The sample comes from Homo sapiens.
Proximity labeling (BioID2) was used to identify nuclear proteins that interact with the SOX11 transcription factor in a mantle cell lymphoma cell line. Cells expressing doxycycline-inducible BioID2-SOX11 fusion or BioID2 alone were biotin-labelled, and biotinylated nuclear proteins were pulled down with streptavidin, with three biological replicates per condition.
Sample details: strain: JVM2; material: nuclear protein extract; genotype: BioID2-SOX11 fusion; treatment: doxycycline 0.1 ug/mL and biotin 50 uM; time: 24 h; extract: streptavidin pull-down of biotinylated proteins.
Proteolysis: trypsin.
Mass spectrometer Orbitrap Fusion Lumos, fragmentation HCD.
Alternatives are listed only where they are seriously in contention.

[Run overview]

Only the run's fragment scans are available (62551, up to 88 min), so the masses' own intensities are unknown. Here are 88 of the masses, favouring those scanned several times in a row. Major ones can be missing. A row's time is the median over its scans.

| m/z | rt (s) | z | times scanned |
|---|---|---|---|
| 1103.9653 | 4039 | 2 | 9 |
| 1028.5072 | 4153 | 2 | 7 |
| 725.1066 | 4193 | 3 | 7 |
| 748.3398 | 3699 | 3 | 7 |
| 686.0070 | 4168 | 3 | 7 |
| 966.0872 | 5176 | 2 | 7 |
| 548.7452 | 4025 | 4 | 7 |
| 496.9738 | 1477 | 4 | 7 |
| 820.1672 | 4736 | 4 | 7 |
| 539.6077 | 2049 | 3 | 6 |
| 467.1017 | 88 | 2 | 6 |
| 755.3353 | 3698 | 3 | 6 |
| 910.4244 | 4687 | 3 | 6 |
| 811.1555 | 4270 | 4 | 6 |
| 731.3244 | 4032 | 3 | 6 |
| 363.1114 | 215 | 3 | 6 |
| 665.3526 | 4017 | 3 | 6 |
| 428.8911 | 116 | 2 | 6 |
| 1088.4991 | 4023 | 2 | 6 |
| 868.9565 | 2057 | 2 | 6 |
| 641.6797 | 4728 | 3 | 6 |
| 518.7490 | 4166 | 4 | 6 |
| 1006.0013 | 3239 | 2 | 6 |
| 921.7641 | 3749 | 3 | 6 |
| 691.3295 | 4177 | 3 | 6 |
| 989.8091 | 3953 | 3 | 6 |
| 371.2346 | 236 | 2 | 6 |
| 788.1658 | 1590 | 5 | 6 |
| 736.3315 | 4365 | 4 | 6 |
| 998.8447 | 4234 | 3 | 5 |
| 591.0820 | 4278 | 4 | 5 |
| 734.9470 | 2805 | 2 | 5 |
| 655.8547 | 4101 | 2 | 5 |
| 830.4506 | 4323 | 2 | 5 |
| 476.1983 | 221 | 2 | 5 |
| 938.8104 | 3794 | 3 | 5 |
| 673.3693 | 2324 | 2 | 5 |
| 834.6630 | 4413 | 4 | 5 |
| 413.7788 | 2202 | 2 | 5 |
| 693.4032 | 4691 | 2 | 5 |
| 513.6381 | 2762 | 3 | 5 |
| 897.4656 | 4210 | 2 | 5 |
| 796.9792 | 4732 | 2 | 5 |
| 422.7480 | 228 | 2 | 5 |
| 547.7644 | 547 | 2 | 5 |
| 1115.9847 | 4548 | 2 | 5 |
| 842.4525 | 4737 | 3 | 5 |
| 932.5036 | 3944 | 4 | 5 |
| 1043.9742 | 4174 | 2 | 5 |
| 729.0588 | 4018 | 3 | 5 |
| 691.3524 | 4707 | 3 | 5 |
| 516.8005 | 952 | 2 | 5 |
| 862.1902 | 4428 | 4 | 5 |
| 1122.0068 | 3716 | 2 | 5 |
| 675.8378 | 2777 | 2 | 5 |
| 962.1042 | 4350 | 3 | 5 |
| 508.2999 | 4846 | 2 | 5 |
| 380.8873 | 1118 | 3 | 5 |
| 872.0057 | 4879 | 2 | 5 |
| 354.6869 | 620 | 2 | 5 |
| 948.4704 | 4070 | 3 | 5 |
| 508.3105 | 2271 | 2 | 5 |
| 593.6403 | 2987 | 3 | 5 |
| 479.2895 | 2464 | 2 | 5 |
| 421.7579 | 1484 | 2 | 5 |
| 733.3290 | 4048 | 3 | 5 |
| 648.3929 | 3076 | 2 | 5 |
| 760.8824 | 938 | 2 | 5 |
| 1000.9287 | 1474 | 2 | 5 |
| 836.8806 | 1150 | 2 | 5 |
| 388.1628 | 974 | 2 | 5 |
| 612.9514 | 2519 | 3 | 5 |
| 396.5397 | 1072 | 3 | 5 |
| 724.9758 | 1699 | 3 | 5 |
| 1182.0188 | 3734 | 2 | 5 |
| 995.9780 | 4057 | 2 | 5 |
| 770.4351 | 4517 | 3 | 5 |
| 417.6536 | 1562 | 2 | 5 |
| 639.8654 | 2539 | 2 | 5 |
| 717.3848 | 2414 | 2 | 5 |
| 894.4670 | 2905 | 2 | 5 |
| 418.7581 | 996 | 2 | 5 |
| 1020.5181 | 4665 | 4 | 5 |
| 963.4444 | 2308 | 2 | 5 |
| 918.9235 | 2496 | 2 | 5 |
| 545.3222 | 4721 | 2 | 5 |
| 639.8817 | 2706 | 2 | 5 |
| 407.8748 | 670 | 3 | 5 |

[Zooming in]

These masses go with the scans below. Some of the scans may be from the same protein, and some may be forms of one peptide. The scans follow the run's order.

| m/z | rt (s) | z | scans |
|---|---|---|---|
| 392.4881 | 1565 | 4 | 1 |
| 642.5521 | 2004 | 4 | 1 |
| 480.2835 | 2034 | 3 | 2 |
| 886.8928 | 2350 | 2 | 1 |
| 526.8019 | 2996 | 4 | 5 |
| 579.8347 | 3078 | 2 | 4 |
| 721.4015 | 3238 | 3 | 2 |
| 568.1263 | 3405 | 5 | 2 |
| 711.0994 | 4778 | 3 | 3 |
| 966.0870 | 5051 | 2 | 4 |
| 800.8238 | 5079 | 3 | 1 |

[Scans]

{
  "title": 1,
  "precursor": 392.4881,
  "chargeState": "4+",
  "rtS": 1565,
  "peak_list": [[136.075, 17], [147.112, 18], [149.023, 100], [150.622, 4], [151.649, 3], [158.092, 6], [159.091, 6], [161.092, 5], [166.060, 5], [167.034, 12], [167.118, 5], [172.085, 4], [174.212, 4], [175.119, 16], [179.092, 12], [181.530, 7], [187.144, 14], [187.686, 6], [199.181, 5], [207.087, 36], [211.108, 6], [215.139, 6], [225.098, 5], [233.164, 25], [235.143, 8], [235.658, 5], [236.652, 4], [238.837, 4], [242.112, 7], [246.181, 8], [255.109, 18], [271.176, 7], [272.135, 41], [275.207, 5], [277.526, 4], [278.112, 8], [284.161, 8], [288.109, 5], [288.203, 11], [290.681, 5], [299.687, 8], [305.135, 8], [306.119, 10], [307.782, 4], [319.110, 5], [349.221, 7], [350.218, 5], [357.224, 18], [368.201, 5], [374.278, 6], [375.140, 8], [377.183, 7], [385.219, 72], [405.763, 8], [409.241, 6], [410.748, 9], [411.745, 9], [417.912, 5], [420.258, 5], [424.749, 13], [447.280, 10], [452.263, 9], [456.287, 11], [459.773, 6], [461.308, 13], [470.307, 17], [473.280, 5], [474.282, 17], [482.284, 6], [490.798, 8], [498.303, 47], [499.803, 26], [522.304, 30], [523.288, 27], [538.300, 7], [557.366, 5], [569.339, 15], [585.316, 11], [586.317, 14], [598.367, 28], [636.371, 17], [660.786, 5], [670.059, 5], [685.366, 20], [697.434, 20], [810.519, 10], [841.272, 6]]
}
Hits:
* DRLLASTLVHSVKK (almost certain)
Source protein: Bcl-2-associated transcription factor 1 (BCLAF1, Q9NYF8)
Interpreted peaks: y1 (147.112), y2 (275.207), y3 (374.278), y4 (461.308), y5 (598.367), y5^2 (299.687), y6 (697.434), y6^2 (349.221), y7 (810.519), y7^2 (405.763), y8^2 (456.287), y9^2 (499.803), b2 (272.135), b3 (385.219), b4 (498.303), b5 (569.339), b13^3 (474.282), y5-H2O^2 (290.681), y8-H2O^2 (447.280), y9-H2O^2 (490.798), b2-NH3 (255.109), a4 (470.307), internal LVH (350.218), internal HSVK (452.263)

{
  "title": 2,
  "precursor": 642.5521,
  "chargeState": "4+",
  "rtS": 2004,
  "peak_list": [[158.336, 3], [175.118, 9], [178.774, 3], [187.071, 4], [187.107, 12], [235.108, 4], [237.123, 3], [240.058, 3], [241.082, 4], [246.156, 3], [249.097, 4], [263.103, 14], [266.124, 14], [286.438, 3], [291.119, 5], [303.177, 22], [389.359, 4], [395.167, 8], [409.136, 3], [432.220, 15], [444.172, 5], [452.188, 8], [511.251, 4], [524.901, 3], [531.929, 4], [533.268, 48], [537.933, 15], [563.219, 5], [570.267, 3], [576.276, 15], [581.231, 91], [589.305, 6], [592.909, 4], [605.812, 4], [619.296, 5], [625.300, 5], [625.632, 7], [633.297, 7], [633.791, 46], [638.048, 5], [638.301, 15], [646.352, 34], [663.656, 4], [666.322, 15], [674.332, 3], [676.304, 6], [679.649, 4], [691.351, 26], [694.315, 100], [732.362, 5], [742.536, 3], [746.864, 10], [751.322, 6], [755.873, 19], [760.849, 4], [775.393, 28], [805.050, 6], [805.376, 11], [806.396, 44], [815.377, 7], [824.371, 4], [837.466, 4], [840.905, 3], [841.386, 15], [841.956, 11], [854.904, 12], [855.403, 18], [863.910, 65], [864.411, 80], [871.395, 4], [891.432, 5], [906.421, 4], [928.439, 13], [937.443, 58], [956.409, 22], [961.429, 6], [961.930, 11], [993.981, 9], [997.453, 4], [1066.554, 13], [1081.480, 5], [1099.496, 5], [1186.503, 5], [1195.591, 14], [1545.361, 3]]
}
Hits:
* HQEGEIFDTEK(+58.01)EKYEITEQR (more likely than not)
Source protein: Large ribosomal subunit protein eL6 (RPL6, Q02878), if the peptide is right
Interpreted peaks: y1 (175.118), y2 (303.177), y3 (432.220), y4 (533.268), y5 (646.352), y6 (775.393), y8 (1066.554), y9 (1195.591), y10^2 (691.351), y11^2 (755.873), y12^2 (806.396), y12^3 (537.933), y13^2 (863.910), y13^3 (576.276), y14^2 (937.443), y14^3 (625.300), y15^2 (993.981), b2 (266.124), b3 (395.167), b4 (452.188), b5 (581.231), b5^2 (291.119), b6 (694.315), b7 (841.386), b8 (956.409), b10 (1186.503), b12^2 (751.322), b13^2 (815.377), b15^2 (961.429), y11-H2O^2 (746.864), y13-H2O^2 (854.904), y13-NH3^2 (855.403), y14-H2O^2 (928.439), b2-NH3 (249.097), b5-H2O (563.219), b6-H2O (676.304), a6 (666.322), prec-H2O^4 (638.048), prec-NH3^4 (638.301), internal EG (187.071), internal FD-CO (235.108), internal FD (263.103), internal QEGE (444.172), y14^3+i (625.632), y13^2+i (864.411), b15^2+i (961.930)

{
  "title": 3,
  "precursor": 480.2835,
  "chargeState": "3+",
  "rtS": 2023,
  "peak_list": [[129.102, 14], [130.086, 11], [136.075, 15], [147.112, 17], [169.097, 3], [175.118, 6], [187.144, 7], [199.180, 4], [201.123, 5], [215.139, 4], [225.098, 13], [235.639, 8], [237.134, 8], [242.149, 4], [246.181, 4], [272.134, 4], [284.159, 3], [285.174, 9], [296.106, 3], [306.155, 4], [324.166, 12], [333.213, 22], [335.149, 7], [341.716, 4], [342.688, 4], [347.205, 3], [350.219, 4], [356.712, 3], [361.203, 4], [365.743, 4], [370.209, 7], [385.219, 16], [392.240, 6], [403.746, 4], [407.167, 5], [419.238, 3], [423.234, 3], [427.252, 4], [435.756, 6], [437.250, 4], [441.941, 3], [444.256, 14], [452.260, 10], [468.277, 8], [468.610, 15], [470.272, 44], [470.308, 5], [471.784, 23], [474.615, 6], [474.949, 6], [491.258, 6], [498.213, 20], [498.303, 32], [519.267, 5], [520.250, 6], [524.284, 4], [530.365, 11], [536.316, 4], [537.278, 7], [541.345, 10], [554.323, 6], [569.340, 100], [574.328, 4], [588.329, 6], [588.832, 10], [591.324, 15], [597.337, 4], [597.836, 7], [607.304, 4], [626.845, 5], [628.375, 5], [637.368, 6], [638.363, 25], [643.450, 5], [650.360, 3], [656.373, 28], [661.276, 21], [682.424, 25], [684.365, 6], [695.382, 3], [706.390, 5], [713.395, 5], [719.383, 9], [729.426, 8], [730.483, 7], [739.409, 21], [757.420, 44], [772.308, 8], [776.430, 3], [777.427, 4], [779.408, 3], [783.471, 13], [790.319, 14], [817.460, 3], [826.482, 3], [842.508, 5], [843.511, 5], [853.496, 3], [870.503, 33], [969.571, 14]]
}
Relative to scan 1, the neutral mass is about 128.09 Da lighter. Shared peaks include scan 1's b2, b3, b4, b5 and y1. Shifted by that mass, divided by the ion's charge: scan 1's y3 to 246.181 (y2 here), y4 to 333.213 (y3 here), y5 to 470.272 (y4 here), y5^2 to 235.639 (y4^2 here), y7 to 682.424 (y6 here).
Hits:
* DRLLASTLVHSVK (almost certain)
Source protein: Bcl-2-associated transcription factor 1 (BCLAF1, Q9NYF8)
Interpreted peaks: y1 (147.112), y2 (246.181), y3 (333.213), y4 (470.272), y4^2 (235.639), y6 (682.424), y6^2 (341.716), y7 (783.471), y7^2 (392.240), y12^3 (441.941), b2 (272.134), b3 (385.219), b4 (498.303), b5 (569.340), b5^2 (285.174), b6 (656.373), b7 (757.420), b8 (870.503), b8^2 (435.756), b9 (969.571), b11^2 (597.337), y1-H2O (129.102), y1-NH3 (130.086), y4-H2O (452.260), b6-H2O (638.363), b7-H2O (739.409), b7-H2O^2 (370.209), b11-H2O^2 (588.329), a4 (470.308), a5 (541.345), a6 (628.375), a7 (729.426), a8 (842.508), internal TL-CO (187.144), internal TL (215.139), internal HS (225.098), internal VH (237.134), internal VHS-H2O (306.155), internal VHS (324.166), internal LVH (350.219), internal VHSV (423.234), internal LVHS (437.250)

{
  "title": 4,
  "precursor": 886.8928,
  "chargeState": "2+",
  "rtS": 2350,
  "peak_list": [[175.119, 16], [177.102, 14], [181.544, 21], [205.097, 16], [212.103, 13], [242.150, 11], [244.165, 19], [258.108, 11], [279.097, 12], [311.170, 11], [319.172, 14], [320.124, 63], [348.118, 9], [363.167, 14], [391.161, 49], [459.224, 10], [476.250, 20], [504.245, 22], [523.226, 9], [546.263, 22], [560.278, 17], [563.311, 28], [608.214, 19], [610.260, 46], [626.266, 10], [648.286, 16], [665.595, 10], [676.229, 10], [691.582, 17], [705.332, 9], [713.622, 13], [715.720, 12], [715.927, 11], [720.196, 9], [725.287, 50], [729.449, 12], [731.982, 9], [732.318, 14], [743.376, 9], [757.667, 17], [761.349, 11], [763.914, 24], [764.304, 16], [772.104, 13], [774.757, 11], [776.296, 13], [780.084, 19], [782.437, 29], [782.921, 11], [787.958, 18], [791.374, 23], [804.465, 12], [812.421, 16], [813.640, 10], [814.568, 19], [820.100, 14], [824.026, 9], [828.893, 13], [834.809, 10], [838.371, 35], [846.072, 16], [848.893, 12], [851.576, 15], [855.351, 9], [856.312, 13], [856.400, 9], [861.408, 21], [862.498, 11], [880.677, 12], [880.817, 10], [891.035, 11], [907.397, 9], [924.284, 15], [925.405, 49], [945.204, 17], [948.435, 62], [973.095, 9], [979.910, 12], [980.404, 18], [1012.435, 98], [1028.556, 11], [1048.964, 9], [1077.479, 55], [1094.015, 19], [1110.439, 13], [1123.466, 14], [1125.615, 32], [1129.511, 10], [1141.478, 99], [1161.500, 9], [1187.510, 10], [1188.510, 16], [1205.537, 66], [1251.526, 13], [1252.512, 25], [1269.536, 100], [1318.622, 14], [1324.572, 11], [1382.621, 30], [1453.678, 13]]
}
Hits:
* GFDALQESSLDSGM(+15.99)SGR (almost certain)
Source protein: E1A-binding protein p400 (EP400, Q96L91)
Interpreted peaks: y1 (175.119), y3 (319.172), y5 (523.226), y6 (610.260), y7 (725.287), y8 (838.371), y9 (925.405), y10 (1012.435), y11 (1141.478), y12 (1269.536), y13 (1382.621), b2 (205.097), b3 (320.124), b4 (391.161), b5 (504.245), b7 (761.349), y6-CH4SO (546.263), y9-CH4SO (861.408), y9-H2O (907.397), y10-CH4SO (948.435), y11-CH4SO (1077.479), y11-H2O (1123.466), y12-CH4SO (1205.537), y12-H2O (1251.526), y12-NH3 (1252.512), y12-H2O^2 (626.266), y13-CH4SO (1318.622), a2 (177.102), a4 (363.167), a5 (476.250)

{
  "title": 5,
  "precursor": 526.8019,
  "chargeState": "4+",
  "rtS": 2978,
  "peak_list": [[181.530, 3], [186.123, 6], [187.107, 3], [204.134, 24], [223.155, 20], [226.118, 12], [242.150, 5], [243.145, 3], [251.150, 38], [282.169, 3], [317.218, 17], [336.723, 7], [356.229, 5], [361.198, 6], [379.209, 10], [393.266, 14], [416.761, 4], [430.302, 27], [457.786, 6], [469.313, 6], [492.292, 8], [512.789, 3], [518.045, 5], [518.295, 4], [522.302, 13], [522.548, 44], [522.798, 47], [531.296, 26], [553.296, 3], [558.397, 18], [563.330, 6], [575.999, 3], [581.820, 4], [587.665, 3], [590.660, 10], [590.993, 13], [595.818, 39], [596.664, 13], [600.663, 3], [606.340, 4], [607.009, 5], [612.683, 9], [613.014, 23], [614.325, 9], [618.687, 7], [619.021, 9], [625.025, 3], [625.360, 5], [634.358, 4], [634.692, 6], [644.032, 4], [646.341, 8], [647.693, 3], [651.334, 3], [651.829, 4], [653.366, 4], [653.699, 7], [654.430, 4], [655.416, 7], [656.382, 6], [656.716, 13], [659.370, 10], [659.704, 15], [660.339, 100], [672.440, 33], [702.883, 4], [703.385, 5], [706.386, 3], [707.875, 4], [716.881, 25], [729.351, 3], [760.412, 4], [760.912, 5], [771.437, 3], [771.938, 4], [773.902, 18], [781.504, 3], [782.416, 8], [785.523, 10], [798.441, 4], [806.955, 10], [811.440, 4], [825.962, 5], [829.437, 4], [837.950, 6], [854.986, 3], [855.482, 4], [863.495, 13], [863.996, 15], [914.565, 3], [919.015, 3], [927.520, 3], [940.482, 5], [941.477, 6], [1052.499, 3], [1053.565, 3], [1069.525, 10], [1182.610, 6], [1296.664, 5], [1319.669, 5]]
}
Hits:
* HLQLAIRNDEELNKLLGK (almost certain)
Source protein: Histone H2A type 1-H (H2AC12, Q96KK5) (or a close relative)
Interpreted peaks: y2 (204.134), y3 (317.218), y4 (430.302), y5 (558.397), y6 (672.440), y6^2 (336.723), y7 (785.523), y7^2 (393.266), y8 (914.565), y8^2 (457.786), y13^2 (771.437), y14^2 (806.955), y15^2 (863.495), y15^3 (575.999), y16^2 (927.520), y16^3 (618.687), y17^3 (656.382), b2 (251.150), b3 (379.209), b4 (492.292), b5 (563.330), b5^2 (282.169), b7^2 (416.761), b9^2 (531.296), b10^2 (595.818), b11 (1319.669), b11^2 (660.339), b12^2 (716.881), b13^2 (773.902), b14^2 (837.950), b15^3 (596.664), b16^3 (634.358), b17^3 (653.366), y2-H2O (186.123), y2-NH3 (187.107), y6-NH3 (655.416), y12-NH3^2 (706.386), y14-NH3^2 (798.441), y15-NH3^2 (854.986), y16-NH3^2 (919.015), b3-H2O (361.198), b11-H2O^2 (651.334), b11-NH3^2 (651.829), b12-H2O^2 (707.875), b14-NH3^2 (829.437), a2 (223.155), prec-NH3^4 (522.548), internal LQ (242.150), internal NK (243.145), internal LNK (356.229), internal LNKL (469.313), prec-NH3^4+i (522.798), y16^3+i (619.021), b16^3+i (634.692), b17^3+i (653.699), y17^3+i (656.716), y13^2+i (771.938), y15-NH3^2+i (855.482), y15^2+i (863.996)

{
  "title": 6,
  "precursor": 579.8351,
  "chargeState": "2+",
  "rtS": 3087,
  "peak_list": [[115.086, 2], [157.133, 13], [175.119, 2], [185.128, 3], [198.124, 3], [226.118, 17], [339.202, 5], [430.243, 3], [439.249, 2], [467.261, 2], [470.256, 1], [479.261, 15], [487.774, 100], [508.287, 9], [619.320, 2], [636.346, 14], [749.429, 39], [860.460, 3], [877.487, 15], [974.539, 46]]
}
Hits:
* AIPQLQGYLR (almost certain)
Source protein: Large ribosomal subunit protein eL6 (RPL6, Q02878)
Interpreted peaks: y1 (175.119), y4 (508.287), y5 (636.346), y6 (749.429), y7 (877.487), y7^2 (439.249), y8 (974.539), y8^2 (487.774), b2 (185.128), y5-NH3 (619.320), y7-NH3 (860.460), y8-NH3^2 (479.261), a2 (157.133), internal PQ-CO (198.124), internal PQ (226.118), internal IPQ (339.202), internal PQLQ (467.261)

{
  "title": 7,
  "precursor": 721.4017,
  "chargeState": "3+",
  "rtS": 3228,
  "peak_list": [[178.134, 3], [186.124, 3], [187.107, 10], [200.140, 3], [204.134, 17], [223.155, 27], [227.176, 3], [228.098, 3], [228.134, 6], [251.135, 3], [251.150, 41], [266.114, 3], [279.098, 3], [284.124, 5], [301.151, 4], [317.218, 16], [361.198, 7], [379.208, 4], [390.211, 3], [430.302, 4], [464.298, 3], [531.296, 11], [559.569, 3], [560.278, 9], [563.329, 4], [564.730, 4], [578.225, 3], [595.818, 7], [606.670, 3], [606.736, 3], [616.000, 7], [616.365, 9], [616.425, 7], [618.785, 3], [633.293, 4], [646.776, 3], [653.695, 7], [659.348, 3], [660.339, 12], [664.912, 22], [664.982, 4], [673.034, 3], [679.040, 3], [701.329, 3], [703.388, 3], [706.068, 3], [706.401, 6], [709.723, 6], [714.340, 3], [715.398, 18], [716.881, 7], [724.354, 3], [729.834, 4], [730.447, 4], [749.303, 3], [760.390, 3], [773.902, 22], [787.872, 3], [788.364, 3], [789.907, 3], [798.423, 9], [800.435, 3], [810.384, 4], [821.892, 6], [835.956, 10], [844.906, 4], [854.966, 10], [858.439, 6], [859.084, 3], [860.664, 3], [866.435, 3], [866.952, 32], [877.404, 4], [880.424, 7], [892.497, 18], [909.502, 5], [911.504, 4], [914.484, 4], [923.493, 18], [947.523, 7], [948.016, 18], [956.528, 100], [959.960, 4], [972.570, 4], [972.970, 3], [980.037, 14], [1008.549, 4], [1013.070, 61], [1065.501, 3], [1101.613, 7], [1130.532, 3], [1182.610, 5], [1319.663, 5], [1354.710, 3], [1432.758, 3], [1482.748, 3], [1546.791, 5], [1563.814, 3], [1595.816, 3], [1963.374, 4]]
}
Against scan 5, this peptide measures about 58.00 Da heavier. Shared peaks include that scan's b10^2, b11, b11^2, b12^2, b13^2, y2, y3 and y4. Shifted by that mass, divided by the ion's charge: scan 5's b14^2 to 866.952, y6 to 730.447, y8 to 972.570, y13^2 to 800.435, y14^2 to 835.956.
Hits:
* HLQLAIRNDEELNK(+58.01)LLGK (more likely than not)
Source protein: Histone H2A type 1-H (H2AC12, Q96KK5) (or a close relative), if the peptide is right
Interpreted peaks: y2 (204.134), y3 (317.218), y4 (430.302), y6 (730.447), y8 (972.570), y9 (1101.613), y13^2 (800.435), y14^2 (835.956), y15^2 (892.497), y16^2 (956.528), y17^2 (1013.070), b2 (251.150), b3 (379.208), b5 (563.329), b9^2 (531.296), b10^2 (595.818), b11 (1319.663), b11^2 (660.339), b12 (1432.758), b12^2 (716.881), b13 (1546.791), b13^2 (773.902), b14^2 (866.952), b15^2 (923.493), b16^2 (980.037), b17^2 (1008.549), y2-H2O (186.124), y2-NH3 (187.107), y16-H2O^2 (947.523), y16-NH3^2 (948.016), b3-H2O (361.198), b14-NH3^2 (858.439), b15-H2O^2 (914.484), a2 (223.155), prec-H2O^3 (715.398), internal LN-CO (200.140), internal LL (227.176), internal LN (228.134), internal NK(+58.01) (301.151)

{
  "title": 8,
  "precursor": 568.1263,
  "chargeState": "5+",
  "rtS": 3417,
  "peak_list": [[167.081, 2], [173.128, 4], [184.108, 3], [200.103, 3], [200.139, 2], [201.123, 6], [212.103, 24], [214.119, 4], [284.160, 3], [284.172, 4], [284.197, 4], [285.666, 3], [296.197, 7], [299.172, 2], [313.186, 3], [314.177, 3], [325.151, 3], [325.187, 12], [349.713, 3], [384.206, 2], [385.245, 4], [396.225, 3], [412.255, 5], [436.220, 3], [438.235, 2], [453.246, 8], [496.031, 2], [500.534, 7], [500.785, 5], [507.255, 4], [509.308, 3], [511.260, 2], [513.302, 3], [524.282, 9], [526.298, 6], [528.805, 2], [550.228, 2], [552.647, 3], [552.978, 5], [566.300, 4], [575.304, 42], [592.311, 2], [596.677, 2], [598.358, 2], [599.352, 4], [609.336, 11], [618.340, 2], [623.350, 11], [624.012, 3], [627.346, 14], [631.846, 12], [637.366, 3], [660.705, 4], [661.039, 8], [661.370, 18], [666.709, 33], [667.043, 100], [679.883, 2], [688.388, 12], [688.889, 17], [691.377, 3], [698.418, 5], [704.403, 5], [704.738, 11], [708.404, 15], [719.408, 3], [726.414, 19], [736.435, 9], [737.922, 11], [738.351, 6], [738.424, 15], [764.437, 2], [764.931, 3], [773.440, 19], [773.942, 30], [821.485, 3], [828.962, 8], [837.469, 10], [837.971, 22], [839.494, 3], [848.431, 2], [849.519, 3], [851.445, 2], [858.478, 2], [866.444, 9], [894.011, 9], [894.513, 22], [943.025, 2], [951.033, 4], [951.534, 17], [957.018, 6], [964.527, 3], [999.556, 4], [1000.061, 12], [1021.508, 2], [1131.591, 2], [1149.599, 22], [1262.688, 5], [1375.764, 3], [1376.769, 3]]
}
Hits:
* VTIAQGGVLPNIQAVLLPK(+58.01)KTESHHK (more likely than not)
Source protein: Histone H2A type 1-H (H2AC12, Q96KK5) (or a close relative), if the peptide is right
Interpreted peaks: y2 (284.172), y6 (738.351), y7 (866.444), y9 (1149.599), y9^2 (575.304), y10 (1262.688), y10^2 (631.846), y11 (1375.764), y11^2 (688.388), y12^2 (737.922), y13^2 (773.440), y14^2 (837.469), y15^2 (894.011), y16^2 (951.033), y17^2 (999.556), y17^3 (666.709), y18^3 (704.403), b2 (201.123), b4 (385.245), b5 (513.302), b7 (627.346), b8 (726.414), b9 (839.494), y7-H2O (848.431), y9-H2O (1131.591), y9-H2O^2 (566.300), y13-H2O^2 (764.437), y13-NH3^2 (764.931), y14-NH3^2 (828.962), b3-H2O (296.197), b7-H2O (609.336), b8-H2O (708.404), b9-H2O (821.485), a2 (173.128), a7 (599.352), a8 (698.418), internal GGV (214.119), internal AVL (284.197), internal QAV (299.172), internal IAQ (313.186), internal LPN (325.187), internal PK(+58.01)K (412.255), internal PNIQ (453.246), internal PNIQA (524.282), internal PNIQAV (623.350), y11^2+i (688.889), y18^3+i (704.738), y12^2+i (738.424), y13^2+i (773.942), y11+i (1376.769)

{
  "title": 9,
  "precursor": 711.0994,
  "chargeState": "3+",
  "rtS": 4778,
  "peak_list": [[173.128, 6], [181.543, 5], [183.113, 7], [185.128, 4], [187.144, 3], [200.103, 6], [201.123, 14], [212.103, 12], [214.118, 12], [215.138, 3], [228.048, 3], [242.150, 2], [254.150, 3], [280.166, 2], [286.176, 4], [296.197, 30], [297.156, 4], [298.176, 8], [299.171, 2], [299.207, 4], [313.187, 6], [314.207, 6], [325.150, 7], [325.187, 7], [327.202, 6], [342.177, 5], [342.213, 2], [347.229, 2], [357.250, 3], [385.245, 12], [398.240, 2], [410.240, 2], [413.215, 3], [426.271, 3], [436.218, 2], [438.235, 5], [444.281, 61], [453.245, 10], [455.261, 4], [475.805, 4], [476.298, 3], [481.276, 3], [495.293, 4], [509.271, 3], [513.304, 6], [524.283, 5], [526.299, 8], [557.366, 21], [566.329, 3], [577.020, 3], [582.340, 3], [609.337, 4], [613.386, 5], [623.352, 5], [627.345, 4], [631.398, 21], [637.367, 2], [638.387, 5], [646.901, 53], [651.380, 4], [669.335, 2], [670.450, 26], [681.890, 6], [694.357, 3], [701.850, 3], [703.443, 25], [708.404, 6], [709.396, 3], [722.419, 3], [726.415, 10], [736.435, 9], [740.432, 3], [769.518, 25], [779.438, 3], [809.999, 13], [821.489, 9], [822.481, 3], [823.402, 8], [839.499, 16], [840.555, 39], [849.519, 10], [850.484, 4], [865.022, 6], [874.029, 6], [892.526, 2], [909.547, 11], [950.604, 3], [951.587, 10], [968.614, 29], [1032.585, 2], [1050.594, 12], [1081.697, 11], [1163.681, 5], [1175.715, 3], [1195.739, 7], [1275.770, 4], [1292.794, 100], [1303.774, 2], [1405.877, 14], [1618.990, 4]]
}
Hits:
* VTIAQGGVLPNIQAVLLPK(+72.02)K (more likely than not)
Source protein: Histone H2A type 1-H (H2AC12, Q96KK5) (or a close relative), if the peptide is right
Interpreted peaks: y2 (347.229), y3 (444.281), y4 (557.366), y5 (670.450), y6 (769.518), y7 (840.555), y8 (968.614), y9 (1081.697), y10 (1195.739), y11 (1292.794), y11^2 (646.901), y12 (1405.877), y12^2 (703.443), y15 (1618.990), y15^2 (809.999), y16^2 (874.029), y17^2 (909.547), b2 (201.123), b3 (314.207), b4 (385.245), b5 (513.304), b7 (627.345), b8 (726.415), b9 (839.499), b11 (1050.594), b12 (1163.681), y3-H2O (426.271), y8-NH3 (951.587), y8-NH3^2 (476.298), y11-NH3 (1275.770), y11-NH3^2 (638.387), b2-H2O (183.113), b3-H2O (296.197), b5-H2O (495.293), b7-H2O (609.337), b8-H2O (708.404), b9-H2O (821.489), b11-H2O (1032.585), a2 (173.128), a4 (357.250), internal IA (185.128), internal TI-CO (187.144), internal AQ (200.103), internal PN (212.103), internal GGV (214.118), internal TI (215.138), internal IQ (242.150), internal TIA (286.176), internal PK(+72.02) (298.176), internal QAV (299.171), internal IAQ (313.187), internal LPN (325.187), internal GGVL (327.202), internal QGGV (342.177), internal PNIQ (453.245), internal PNIQA (524.283), internal PNIQAV (623.352)

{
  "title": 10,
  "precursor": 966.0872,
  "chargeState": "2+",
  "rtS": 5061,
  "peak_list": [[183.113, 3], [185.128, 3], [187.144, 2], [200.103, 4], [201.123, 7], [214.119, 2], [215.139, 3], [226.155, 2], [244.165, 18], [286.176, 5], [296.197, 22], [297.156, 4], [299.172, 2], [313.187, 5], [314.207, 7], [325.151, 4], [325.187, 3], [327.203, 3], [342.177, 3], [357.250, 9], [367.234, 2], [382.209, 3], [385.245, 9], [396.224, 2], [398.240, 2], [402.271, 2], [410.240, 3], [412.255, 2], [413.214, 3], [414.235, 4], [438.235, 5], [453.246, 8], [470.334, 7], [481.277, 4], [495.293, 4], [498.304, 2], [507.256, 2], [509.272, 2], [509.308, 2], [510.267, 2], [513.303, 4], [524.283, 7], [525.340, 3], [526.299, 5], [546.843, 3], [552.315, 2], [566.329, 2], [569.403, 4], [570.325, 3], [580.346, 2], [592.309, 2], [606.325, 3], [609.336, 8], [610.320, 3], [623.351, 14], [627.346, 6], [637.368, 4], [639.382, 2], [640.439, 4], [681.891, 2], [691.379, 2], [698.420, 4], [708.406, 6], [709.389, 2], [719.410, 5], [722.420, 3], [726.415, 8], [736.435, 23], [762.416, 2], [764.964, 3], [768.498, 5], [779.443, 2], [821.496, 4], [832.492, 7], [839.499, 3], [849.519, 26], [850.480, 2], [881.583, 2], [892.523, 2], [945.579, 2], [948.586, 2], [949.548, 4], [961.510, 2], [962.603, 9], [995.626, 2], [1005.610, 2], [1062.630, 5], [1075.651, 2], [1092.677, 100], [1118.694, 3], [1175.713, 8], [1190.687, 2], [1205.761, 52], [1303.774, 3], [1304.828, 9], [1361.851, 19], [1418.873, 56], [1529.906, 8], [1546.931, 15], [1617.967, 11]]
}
Hits:
* VTIAQGGVLPNIQAVLLPK (almost certain)
Source protein: Histone H2A type 1-H (H2AC12, Q96KK5) (or a close relative)
Interpreted peaks: y2 (244.165), y3 (357.250), y4 (470.334), y5 (569.403), y6 (640.439), y7 (768.498), y8 (881.583), y9 (995.626), y10 (1092.677), y10^2 (546.843), y11 (1205.761), y12 (1304.828), y13 (1361.851), y14 (1418.873), y15 (1546.931), y16 (1617.967), b2 (201.123), b3 (314.207), b4 (385.245), b5 (513.303), b6 (570.325), b7 (627.346), b8 (726.415), b9 (839.499), y2-H2O (226.155), y10-NH3 (1075.651), y15-NH3 (1529.906), b2-H2O (183.113), b3-H2O (296.197), b4-H2O (367.234), b5-H2O (495.293), b6-H2O (552.315), b7-H2O (609.336), b7-NH3 (610.320), b8-H2O (708.406), b8-NH3 (709.389), b9-H2O (821.496), a8 (698.420), internal IA (185.128), internal TI-CO (187.144), internal AQ (200.103), internal GGV (214.119), internal TI (215.139), internal TIA (286.176), internal QAV (299.172), internal IAQ (313.187), internal LPN (325.187), internal GGVL (327.203), internal QGGV (342.177), internal IQAV (412.255), internal TIAQ (414.235), internal PNIQ (453.246), internal PNIQA (524.283), internal PNIQAV (623.351)

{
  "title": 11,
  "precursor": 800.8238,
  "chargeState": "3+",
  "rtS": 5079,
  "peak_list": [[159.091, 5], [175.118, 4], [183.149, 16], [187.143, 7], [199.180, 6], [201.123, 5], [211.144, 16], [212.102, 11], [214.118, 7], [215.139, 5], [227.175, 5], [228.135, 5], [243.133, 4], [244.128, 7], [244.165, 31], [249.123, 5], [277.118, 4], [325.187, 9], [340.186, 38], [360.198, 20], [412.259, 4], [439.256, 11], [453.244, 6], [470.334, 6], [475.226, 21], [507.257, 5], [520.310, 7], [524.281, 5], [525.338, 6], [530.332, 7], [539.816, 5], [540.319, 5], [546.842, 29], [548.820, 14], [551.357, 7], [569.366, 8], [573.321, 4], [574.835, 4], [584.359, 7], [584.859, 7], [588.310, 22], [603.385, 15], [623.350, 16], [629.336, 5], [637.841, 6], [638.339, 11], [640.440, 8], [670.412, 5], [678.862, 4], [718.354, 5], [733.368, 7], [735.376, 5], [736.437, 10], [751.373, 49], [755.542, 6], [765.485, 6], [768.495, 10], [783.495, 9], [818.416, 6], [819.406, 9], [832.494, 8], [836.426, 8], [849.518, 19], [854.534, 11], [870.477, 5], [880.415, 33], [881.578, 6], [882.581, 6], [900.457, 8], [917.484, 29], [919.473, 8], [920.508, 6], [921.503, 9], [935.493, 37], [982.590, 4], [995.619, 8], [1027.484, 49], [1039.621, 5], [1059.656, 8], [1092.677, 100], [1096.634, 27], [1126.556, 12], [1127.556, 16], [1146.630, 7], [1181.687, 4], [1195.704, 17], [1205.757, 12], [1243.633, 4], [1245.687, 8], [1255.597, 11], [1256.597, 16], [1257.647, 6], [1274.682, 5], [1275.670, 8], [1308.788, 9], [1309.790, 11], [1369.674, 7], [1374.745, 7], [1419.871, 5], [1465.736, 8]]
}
Against scan 10, this peptide measures about 469.29 Da heavier. The peaks in common include scan 10's y4, y6, y7, y8, y9, y10, y10^2 and y11. Shifted by that mass: scan 10's b2 to 670.412 (b6 here), b3 to 783.495 (b7 here), b4 to 854.534 (b8 here), b5 to 982.590 (b9 here), b6 to 1039.621 (b10 here).
Hits:
* LLGK(+58.01)VTIAQGGVLPNIQAVLLPK (more likely than not)
Source protein: Histone H2A type 1-H (H2AC12, Q96KK5) (or a close relative), if the peptide is right
Interpreted peaks: y2 (244.165), y4 (470.334), y6 (640.440), y7 (768.495), y8 (881.578), y9 (995.619), y10 (1092.677), y10^2 (546.842), y11 (1205.757), y11^2 (603.385), b2 (227.175), b5 (569.366), b6 (670.412), b7 (783.495), b8 (854.534), b9 (982.590), b10 (1039.621), b10^2 (520.310), b11 (1096.634), b11^2 (548.820), b12 (1195.704), b13 (1308.788), b5-H2O (551.357), b7-H2O (765.485), b11-H2O^2 (539.816), a2 (199.180), internal GGV (214.118), internal LPN (325.187), internal PNIQ (453.244), internal PNIQA (524.281), internal PNIQAV (623.350), b11-H2O^2+i (540.319), y8+i (882.581), b13+i (1309.790)

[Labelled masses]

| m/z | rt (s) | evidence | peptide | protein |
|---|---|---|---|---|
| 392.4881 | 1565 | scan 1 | DRLLASTLVHSVKK | BCLAF1 |
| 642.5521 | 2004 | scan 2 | HQEGEIFDTEK(+58.01)EKYEITEQR (uncertain) | RPL6, if the peptide is right |
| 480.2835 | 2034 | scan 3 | DRLLASTLVHSVK | BCLAF1 |
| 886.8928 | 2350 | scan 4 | GFDALQESSLDSGM(+15.99)SGR | EP400 |
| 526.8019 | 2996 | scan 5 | HLQLAIRNDEELNKLLGK | H2AC12 (or a close relative) |
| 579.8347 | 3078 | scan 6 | AIPQLQGYLR | RPL6 |
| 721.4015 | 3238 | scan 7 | HLQLAIRNDEELNK(+58.01)LLGK (uncertain) | H2AC12 (or a close relative), if the peptide is right |
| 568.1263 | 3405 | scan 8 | VTIAQGGVLPNIQAVLLPK(+58.01)KTESHHK (uncertain) | H2AC12 (or a close relative), if the peptide is right |
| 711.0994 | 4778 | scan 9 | VTIAQGGVLPNIQAVLLPK(+72.02)K (uncertain) | H2AC12 (or a close relative), if the peptide is right |
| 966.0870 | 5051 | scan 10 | VTIAQGGVLPNIQAVLLPK | H2AC12 (or a close relative) |
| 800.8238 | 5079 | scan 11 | LLGK(+58.01)VTIAQGGVLPNIQAVLLPK (uncertain) | H2AC12 (or a close relative), if the peptide is right |

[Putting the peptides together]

- Scans 1 and 3: 2 peptides of Bcl-2-associated transcription factor 1 (BCLAF1, Q9NYF8). These scans cover residues 568-581 of its 920 residues.
- Scans 5 and 10: 2 peptides of Histone H2A type 1-H (H2AC12, Q96KK5). These scans cover residues 83-119 of its 128 residues. Each could also come from a close relative. Scans 7, 8, 9 and 11 may belong here too.